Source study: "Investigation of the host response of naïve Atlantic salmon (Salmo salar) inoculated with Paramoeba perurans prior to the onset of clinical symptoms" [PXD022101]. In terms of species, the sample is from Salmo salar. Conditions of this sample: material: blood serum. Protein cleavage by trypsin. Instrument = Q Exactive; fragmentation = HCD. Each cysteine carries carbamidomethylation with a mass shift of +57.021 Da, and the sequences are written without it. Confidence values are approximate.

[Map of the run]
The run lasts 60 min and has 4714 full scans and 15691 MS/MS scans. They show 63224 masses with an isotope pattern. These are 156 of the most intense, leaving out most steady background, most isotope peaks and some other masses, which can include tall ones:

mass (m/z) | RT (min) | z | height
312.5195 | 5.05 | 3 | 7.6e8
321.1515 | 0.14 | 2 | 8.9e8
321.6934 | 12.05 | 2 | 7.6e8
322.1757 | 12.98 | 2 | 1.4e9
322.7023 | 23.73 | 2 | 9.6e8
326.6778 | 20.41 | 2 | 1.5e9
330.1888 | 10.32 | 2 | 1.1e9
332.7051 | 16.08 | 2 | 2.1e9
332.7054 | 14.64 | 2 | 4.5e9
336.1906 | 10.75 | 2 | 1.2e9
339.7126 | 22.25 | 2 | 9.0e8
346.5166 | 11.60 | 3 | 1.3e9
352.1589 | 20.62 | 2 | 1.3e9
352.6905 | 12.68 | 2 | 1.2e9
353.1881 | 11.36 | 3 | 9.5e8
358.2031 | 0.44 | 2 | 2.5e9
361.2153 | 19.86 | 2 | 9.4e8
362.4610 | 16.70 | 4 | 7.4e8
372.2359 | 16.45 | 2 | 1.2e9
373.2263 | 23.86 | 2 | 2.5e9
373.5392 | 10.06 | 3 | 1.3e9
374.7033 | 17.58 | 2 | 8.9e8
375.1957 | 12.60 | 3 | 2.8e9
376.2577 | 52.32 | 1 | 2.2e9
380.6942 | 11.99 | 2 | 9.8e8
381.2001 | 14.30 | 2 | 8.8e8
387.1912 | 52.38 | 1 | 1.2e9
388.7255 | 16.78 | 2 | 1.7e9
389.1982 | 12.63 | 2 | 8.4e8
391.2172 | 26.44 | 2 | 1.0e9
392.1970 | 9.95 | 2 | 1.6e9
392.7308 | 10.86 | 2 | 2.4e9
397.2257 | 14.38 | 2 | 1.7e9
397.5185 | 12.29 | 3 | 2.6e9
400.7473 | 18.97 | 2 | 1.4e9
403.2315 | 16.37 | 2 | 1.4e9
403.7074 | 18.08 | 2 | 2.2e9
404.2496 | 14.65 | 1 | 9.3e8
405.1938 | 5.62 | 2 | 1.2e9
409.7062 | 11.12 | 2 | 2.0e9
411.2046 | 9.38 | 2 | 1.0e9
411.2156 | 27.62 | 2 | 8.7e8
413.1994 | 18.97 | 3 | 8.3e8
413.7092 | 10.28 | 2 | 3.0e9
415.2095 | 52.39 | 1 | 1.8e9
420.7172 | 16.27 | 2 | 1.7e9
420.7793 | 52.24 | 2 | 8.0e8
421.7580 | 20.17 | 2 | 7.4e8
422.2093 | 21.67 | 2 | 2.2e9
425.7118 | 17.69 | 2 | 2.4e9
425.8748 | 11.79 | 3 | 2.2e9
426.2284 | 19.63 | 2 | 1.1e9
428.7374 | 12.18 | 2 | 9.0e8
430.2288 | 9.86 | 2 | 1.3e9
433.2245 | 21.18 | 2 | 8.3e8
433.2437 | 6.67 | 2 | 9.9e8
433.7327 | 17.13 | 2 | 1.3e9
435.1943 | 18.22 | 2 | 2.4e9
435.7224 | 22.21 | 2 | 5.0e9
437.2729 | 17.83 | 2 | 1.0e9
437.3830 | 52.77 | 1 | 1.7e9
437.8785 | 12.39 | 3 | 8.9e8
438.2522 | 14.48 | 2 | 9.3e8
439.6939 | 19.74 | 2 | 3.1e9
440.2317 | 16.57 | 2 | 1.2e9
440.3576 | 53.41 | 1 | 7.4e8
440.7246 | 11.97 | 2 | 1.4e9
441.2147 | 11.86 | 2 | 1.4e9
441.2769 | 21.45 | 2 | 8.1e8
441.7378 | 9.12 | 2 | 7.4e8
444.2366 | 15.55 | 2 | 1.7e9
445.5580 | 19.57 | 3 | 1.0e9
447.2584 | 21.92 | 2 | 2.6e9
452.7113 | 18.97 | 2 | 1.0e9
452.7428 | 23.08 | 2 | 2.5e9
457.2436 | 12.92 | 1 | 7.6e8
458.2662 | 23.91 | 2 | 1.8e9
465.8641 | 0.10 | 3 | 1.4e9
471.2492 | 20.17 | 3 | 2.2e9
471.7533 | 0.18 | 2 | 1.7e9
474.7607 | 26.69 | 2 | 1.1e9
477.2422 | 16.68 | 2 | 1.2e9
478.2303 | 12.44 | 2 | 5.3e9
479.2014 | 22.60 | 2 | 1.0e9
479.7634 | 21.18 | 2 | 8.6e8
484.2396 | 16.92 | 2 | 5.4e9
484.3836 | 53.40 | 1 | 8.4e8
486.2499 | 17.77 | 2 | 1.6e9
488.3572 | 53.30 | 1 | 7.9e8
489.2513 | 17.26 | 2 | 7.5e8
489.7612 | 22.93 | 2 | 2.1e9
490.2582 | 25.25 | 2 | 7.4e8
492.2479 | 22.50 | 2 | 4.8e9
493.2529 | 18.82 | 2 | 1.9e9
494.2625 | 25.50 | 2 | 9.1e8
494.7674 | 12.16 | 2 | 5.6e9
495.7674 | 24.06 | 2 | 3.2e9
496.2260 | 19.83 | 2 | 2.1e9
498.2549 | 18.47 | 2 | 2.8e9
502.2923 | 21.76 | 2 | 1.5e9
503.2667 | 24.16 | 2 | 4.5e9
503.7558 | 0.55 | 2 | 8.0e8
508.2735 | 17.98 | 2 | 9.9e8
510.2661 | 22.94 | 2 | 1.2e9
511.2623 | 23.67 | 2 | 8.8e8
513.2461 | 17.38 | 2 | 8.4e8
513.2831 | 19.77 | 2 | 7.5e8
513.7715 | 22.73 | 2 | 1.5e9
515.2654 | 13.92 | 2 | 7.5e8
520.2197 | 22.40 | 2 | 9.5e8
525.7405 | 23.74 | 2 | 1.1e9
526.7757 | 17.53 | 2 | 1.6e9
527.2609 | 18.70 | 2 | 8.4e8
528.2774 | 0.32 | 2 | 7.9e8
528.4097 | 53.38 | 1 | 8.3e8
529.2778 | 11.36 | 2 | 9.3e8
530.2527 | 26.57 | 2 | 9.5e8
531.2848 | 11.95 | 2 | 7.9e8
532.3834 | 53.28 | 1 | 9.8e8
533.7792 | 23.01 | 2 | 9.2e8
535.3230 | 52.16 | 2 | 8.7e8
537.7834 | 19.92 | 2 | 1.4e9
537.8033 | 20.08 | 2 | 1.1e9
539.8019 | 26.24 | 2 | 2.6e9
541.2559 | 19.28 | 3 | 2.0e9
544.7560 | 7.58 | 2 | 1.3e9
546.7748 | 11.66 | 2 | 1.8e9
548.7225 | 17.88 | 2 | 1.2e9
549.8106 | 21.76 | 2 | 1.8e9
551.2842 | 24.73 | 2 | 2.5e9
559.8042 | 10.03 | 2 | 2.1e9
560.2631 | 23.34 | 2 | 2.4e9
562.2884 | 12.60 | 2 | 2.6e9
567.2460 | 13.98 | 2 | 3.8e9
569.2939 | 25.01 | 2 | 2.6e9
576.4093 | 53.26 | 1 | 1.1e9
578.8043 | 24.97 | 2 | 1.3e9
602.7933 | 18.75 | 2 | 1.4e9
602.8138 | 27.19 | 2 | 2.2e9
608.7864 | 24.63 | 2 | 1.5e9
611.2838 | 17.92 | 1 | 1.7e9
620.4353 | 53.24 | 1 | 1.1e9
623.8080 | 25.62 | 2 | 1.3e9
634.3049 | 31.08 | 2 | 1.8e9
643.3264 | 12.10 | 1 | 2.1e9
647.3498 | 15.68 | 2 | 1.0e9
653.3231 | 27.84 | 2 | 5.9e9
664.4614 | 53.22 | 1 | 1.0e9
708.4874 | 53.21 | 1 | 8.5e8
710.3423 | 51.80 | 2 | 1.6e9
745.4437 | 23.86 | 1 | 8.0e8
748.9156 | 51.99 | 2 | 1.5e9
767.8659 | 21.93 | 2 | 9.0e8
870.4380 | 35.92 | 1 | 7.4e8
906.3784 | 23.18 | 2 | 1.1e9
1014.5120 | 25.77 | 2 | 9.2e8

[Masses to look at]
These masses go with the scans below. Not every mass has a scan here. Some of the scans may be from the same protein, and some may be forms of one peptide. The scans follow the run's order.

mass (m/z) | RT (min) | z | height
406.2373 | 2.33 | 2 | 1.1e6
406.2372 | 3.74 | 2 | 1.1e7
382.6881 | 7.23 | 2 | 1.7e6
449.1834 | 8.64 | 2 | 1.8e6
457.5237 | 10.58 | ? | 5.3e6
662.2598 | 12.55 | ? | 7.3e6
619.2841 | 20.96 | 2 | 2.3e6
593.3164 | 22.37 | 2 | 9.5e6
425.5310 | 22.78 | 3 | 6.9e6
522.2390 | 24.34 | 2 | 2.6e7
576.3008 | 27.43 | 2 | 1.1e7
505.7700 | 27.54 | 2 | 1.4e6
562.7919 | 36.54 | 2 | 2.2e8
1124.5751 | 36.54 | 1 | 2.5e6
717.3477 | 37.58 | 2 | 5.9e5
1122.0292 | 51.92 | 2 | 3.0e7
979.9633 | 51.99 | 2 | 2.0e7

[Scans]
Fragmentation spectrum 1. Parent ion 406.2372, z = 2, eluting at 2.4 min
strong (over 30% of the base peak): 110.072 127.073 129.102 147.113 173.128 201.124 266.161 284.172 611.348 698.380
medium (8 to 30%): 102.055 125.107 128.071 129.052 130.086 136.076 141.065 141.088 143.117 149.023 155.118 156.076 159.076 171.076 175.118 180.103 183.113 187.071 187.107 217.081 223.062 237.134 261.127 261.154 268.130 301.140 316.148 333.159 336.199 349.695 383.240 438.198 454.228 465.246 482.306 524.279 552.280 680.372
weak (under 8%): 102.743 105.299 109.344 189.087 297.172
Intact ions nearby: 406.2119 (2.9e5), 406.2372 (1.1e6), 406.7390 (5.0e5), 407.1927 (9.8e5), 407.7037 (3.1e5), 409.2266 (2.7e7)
Peaks accounted for: 147.113: y1, 284.172: y2, 383.240: y3, 482.306: y4, 611.348: y5, 698.380: y6, 349.695: y6^2, 201.124: b2, 129.102: y1-H2O, 130.086: y1-NH3, 266.161: y2-H2O, 297.172: y5-H2O^2, 680.372: y6-H2O, 183.113: b2-H2O, 173.128: a2, 189.087: SE-CO internal, 217.081: SE internal, 237.134: VH internal, 316.148: SEV internal, 465.246: EVVH internal, 102.055: E immonium, 110.072: H immonium
Best candidate: LSEVVHK
Conf.: 99%
Source protein: Serpin peptidase inhibitor, clade A (Alpha-1 antiproteinase, antitrypsin), member 10a (serpina10a, A0A1S3MC75)

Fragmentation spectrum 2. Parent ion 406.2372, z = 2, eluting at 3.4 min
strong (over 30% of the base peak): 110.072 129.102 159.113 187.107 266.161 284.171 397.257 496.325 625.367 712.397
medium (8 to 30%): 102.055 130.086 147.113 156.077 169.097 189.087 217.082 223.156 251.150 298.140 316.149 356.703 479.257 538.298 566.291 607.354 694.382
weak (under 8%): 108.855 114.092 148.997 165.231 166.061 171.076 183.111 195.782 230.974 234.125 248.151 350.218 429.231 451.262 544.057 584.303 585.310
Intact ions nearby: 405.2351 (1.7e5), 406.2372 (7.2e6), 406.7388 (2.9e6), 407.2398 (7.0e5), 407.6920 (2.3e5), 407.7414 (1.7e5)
Peaks accounted for: 147.113: y1, 284.171: y2, 397.257: y3, 496.325: y4, 625.367: y5, 712.397: y6, 356.703: y6^2, 187.107: b2, 316.149: b3, 129.102: y1-H2O, 130.086: y1-NH3, 266.161: y2-H2O, 607.354: y5-H2O, 694.382: y6-H2O, 169.097: b2-H2O, 298.140: b3-H2O, 159.113: a2, 189.087: SE-CO internal, 217.082: SE internal, 223.156: LH-CO internal, 251.150: LH internal, 350.218: VLH internal, 429.231: SEVL internal, 479.257: EVLH internal, 102.055: E immonium, 110.072: H immonium
Best candidate: VSEVLHK
Conf.: 99%
Source protein: Protein Z-dependent protease inhibitor (serpina10b, A0A1S3SPJ9)

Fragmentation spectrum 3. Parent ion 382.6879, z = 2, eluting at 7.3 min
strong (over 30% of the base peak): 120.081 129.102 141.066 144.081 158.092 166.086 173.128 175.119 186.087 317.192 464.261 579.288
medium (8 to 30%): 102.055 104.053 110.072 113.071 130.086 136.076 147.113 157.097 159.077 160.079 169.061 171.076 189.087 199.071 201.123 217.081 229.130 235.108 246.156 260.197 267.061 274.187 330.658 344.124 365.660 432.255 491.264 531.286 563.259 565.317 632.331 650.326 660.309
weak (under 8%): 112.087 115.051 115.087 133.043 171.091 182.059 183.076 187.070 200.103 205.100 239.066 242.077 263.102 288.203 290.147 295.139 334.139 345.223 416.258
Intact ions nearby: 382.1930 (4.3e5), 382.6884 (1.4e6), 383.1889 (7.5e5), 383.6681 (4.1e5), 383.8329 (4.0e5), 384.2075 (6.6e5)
Peaks accounted for: 175.119: y1, 246.156: y2, 317.192: y3, 464.261: y4, 579.288: y5, 290.147: y5^2, 650.326: y6, 186.087: b2, 229.130: y2-NH3, 169.061: b2-NH3, 158.092: a2, 159.077: AD-CO internal, 187.070: AD internal, 235.108: DF-CO internal, 263.102: DF internal, 334.139: ADF internal, 112.087: R-NH3 immonium, 120.081: F immonium
Best candidate: NADFAAR
Conf.: 99%
Source protein: Serpin peptidase inhibitor, clade A (Alpha-1 antiproteinase, antitrypsin), member 10a (serpina10a, A0A1S3MC75)

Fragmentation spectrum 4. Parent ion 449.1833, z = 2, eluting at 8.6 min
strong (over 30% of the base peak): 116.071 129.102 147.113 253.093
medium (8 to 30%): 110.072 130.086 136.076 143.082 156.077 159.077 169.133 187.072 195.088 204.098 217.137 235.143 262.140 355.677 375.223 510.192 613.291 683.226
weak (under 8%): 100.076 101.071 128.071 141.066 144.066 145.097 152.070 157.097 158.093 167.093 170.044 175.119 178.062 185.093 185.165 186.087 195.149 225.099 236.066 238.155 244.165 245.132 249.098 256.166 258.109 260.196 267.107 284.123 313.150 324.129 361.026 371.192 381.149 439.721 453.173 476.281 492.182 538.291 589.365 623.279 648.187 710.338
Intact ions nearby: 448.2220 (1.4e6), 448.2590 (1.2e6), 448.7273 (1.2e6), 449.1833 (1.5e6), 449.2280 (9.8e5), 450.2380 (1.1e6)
Peaks accounted for: none
Best candidate: unassigned

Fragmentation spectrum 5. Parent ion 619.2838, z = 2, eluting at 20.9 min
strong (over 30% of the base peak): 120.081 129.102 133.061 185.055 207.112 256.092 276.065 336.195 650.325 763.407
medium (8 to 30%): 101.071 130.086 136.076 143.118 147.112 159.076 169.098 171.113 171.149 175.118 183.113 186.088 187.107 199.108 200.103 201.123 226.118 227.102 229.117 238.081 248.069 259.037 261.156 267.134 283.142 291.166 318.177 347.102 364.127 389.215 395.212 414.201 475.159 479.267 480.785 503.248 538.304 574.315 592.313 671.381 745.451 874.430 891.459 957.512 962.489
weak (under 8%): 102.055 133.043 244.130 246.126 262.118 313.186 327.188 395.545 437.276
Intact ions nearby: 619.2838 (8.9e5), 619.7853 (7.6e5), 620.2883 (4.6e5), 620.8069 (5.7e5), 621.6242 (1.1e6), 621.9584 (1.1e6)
Peaks accounted for: 147.112: y1, 261.156: y2, 318.177: y3, 389.215: y4, 650.325: y6, 763.407: y7, 891.459: y8, 276.065: b2, 347.102: b3, 475.159: b4, 129.102: y1-H2O, 130.086: y1-NH3, 244.130: y2-NH3, 874.430: y8-NH3, 248.069: a2, 313.186: AQI internal, 101.071: Q immonium, 120.081: F immonium, 133.043: C(cam) immonium
Best candidate: DCAQIFNAGNK
Conf.: 99%
Source protein: Fibrinogen-like protein 1 (fgl1, A0A1S3SVF8)

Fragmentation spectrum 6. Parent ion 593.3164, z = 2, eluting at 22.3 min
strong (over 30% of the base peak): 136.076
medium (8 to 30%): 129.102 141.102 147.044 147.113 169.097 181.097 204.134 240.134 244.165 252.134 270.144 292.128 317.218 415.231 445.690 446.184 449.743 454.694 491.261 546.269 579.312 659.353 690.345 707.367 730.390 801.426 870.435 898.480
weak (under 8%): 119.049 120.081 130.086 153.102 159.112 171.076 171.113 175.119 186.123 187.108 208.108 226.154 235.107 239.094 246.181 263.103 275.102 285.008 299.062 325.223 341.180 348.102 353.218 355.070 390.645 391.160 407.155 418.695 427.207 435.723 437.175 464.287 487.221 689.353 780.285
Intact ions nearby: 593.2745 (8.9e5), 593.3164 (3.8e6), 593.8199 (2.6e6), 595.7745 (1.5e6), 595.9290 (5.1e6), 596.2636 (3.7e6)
Peaks accounted for: 147.113: y1, 244.165: y2, 415.231: y4, 546.269: y5, 659.353: y6, 730.390: y7, 801.426: y8, 898.480: y9, 449.743: y9^2, 187.108: b2, 129.102: y1-H2O, 130.086: y1-NH3, 226.154: y2-H2O, 341.180: y3-NH3, 491.261: y10-H2O^2, 169.097: b2-H2O, 270.144: b3-H2O, 159.112: a2, 240.134: PAA internal, 353.218: PAAI internal
Best candidate: VSTPAAIMGNPK
Conf.: 99%
Source protein: Hemoglobin subunit beta-1 (HBB1, C0H824) (or a close relative)

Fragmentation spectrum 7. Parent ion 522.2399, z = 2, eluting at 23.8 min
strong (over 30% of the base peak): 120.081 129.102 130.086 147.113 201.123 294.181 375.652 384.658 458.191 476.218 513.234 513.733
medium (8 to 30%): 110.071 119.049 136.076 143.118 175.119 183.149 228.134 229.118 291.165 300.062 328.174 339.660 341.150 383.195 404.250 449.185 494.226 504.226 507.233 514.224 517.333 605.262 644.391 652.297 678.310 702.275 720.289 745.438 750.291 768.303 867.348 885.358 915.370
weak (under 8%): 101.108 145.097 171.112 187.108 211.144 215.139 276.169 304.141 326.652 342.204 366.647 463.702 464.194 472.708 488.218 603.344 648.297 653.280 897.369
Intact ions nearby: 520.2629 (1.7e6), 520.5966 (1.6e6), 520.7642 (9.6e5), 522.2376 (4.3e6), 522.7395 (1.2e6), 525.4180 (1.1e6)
Peaks accounted for: none
Best candidate: unknown

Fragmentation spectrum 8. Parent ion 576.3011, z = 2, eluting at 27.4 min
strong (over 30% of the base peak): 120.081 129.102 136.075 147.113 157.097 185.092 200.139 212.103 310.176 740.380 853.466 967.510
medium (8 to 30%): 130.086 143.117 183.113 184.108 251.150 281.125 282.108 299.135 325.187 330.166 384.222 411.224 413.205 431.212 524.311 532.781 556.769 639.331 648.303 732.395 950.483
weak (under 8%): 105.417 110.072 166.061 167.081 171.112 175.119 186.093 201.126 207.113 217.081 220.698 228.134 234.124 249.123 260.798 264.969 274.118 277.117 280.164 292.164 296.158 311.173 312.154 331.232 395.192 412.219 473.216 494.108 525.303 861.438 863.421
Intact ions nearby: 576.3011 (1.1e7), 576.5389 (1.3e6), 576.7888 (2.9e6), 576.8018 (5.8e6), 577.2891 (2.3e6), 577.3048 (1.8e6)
Peaks accounted for: 147.113: y1, 310.176: y2, 411.224: y3, 524.311: y4, 639.331: y5, 740.380: y6, 853.466: y7, 967.510: y8, 532.781: y9^2, 185.092: b2, 299.135: b3, 412.219: b4, 129.102: y1-H2O, 130.086: y1-NH3, 292.164: y2-H2O, 950.483: y8-NH3, 167.081: b2-H2O, 281.125: b3-H2O, 282.108: b3-NH3, 395.192: b4-NH3, 157.097: a2, 384.222: a4, 184.108: PN-CO internal, 200.139: NI-CO internal, 212.103: PN internal, 217.081: TD internal, 228.134: NI internal, 312.154: ITD-H2O internal, 325.187: PNI internal, 330.166: ITD internal, 431.212: TDLT internal, 136.075: Y immonium, 186.093: b2 13C
Best candidate: SPNITDLTYK
Conf.: 99%
Source protein: Protein Z-dependent protease inhibitor (serpina10b, A0A1S3SPJ9)

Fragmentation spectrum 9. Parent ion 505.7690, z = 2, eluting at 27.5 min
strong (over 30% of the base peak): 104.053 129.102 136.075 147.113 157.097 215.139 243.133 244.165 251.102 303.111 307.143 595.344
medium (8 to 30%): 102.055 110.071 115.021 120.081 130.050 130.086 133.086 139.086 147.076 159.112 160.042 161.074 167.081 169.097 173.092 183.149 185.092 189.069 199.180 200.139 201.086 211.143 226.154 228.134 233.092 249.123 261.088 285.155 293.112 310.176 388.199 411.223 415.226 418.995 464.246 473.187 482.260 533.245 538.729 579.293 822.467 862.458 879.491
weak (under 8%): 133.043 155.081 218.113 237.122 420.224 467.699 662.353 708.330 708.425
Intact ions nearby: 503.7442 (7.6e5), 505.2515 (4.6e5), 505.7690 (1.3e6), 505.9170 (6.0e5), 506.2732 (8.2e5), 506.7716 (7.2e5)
Peaks accounted for: 147.113: y1, 310.176: y2, 411.223: y3, 482.260: y4, 595.344: y5, 708.425: y6, 822.467: y7, 879.491: y8, 189.069: b2, 303.111: b3, 129.102: y1-H2O, 130.086: y1-NH3, 464.246: y4-H2O, 862.458: y8-NH3, 161.074: a2, 285.155: GNI internal, 104.053: M immonium, 136.075: Y immonium
Best candidate: MGNILATYK
Conf.: 99%
Source protein: Hemoglobin subunit beta-1 (HBB1, C0H824) (or a close relative)

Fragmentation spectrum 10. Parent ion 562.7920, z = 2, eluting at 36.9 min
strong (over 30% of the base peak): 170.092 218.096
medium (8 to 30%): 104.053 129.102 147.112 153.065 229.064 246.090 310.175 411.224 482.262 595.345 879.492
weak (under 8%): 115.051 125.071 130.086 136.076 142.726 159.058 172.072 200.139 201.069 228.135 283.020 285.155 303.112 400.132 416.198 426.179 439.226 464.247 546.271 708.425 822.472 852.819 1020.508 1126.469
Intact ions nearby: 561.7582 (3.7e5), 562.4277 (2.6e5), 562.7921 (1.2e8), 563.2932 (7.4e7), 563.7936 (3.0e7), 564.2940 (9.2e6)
Relative to scan 9, the neutral mass is about 114.05 Da heavier. The peaks in common include scan 9's y1, y2, y3, y4, y5, y6, y7 and y8. Shifted by that mass: scan 9's b2 to 303.112 (b3 here).
Peaks accounted for: 147.112: y1, 310.175: y2, 411.224: y3, 482.262: y4, 595.345: y5, 708.425: y6, 822.472: y7, 879.492: y8, 246.090: b2, 303.112: b3, 129.102: y1-H2O, 130.086: y1-NH3, 464.247: y4-H2O, 229.064: b2-NH3, 400.132: b4-NH3, 218.096: a2, 172.072: GN internal, 200.139: NI-CO internal, 228.135: NI internal, 285.155: GNI internal, 416.198: MGNI internal, 104.053: M immonium, 136.076: Y immonium
Best candidate: NMGNILATYK
Conf.: 99%
Source protein: Hemoglobin subunit beta-1 (HBB1, C0H824) (or a close relative)

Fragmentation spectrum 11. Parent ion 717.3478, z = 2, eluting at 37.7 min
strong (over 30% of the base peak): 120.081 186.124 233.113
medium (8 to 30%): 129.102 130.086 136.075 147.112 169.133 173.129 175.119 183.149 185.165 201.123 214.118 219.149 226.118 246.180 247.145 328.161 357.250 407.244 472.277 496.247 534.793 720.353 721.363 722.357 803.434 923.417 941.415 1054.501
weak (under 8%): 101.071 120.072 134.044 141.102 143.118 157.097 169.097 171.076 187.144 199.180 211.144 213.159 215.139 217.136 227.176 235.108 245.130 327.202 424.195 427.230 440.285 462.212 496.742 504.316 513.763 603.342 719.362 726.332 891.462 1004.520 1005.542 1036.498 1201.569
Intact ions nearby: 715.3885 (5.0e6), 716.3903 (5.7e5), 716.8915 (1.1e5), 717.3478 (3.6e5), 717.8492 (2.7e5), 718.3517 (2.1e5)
Peaks accounted for: 134.044: y1, 233.113: y2, 201.123: b2, 328.161: b6^2, 726.332: b7, 941.415: b9, 1054.501: b10, 1201.569: b11, 923.417: b9-H2O, 462.212: b9-H2O^2, 1036.498: b10-H2O, 173.129: a2, 120.081: F immonium
Best candidate: SLSETHANTLFVD
Conf.: 99%
Source protein: Hemoglobin subunit beta-1 (HBB1, C0H824) (or a close relative)

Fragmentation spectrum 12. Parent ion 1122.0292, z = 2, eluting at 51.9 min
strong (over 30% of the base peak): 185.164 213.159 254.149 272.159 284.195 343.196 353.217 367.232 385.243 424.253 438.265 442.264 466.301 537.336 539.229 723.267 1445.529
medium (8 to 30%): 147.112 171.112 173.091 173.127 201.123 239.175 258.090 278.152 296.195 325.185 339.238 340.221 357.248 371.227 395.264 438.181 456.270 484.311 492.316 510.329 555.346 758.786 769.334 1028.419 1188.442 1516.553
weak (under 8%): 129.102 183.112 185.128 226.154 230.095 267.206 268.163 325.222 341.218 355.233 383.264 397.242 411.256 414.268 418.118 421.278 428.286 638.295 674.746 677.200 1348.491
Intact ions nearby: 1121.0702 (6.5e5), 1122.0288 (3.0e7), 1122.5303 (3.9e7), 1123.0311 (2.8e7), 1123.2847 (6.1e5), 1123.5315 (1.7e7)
Peaks accounted for: none
Best candidate: no peptide assigned

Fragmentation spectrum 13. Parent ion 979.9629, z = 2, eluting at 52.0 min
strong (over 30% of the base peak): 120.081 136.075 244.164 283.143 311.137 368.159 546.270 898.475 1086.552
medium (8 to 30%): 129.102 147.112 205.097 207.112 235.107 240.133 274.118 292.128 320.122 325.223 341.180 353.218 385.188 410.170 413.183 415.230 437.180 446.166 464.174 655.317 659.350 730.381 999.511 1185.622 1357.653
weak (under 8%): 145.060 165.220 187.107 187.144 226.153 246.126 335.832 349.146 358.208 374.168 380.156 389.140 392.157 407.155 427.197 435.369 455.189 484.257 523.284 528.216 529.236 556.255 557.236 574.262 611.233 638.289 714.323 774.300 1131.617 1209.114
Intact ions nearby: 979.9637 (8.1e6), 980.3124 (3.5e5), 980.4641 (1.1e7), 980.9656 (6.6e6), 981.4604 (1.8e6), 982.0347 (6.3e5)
Relative to scan 6, this peptide measures about 773.29 Da heavier. The peaks in common include that scan's y1, y2, y4, y5, y6, y7 and y9.
Peaks accounted for: 147.112: y1, 244.164: y2, 358.208: y3, 415.230: y4, 546.270: y5, 659.350: y6, 730.381: y7, 898.475: y9, 999.511: y10, 1086.552: y11, 1185.622: y12, 1357.653: y14, 311.137: b2, 368.159: b3, 455.189: b4, 774.300: b7, 129.102: y1-H2O, 226.153: y2-H2O, 341.180: y3-NH3, 529.236: y5-NH3, 437.180: b4-H2O, 283.143: a2, 427.197: a4, 145.060: GS internal, 187.107: VS internal, 205.097: FG internal, 207.112: SF-CO internal, 235.107: SF internal, 240.133: PAA internal, 274.118: FGS-H2O internal, 292.128: FGS internal, 320.122: FGD internal, 349.146: GSFG internal, 353.218: PAAI internal, 407.155: SFGD internal, 484.257: PAAIM internal, 120.081: F immonium, 136.075: Y immonium
Best candidate: YFGSFGDVSTPAAIMGNPK
Conf.: 90%
Source protein: Hemoglobin subunit beta-1 (HBB1, C0H824) (or a close relative)

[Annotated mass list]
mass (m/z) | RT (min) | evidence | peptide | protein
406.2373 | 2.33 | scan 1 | LSEVVHK | serpina10a
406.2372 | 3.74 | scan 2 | VSEVLHK | serpina10b
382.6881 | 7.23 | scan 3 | NADFAAR | serpina10a
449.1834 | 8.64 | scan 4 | not assigned | -
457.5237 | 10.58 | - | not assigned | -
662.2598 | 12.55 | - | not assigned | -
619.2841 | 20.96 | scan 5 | DCAQIFNAGNK | fgl1
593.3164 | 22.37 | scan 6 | VSTPAAIMGNPK | HBB1 (or a close relative)
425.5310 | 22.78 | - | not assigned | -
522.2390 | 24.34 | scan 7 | not assigned | -
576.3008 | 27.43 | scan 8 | SPNITDLTYK | serpina10b
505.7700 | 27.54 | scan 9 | MGNILATYK | HBB1 (or a close relative)
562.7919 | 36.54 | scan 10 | NMGNILATYK | HBB1 (or a close relative)
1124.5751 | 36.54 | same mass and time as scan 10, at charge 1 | NMGNILATYK | HBB1 (or a close relative)
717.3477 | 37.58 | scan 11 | SLSETHANTLFVD | HBB1 (or a close relative)
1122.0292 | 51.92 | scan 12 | not assigned | -
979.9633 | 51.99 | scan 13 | YFGSFGDVSTPAAIMGNPK | HBB1 (or a close relative)

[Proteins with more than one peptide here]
- Scans 1 and 3: 2 peptides of Serpin peptidase inhibitor, clade A (Alpha-1 antiproteinase, antitrypsin), member 10a (serpina10a, A0A1S3MC75). These scans cover residues 36-42 and 329-335 of its 392 residues.
- Scans 2 and 8: 2 peptides of Protein Z-dependent protease inhibitor (serpina10b, A0A1S3SPJ9). These scans cover residues 26-35 and 337-343 of its 402 residues.
- Scans 6, 9, 10, 11 and 13: 5 peptides of Hemoglobin subunit beta-1 (HBB1, C0H824). These scans cover residues 109-127 and 145-167 of its 214 residues.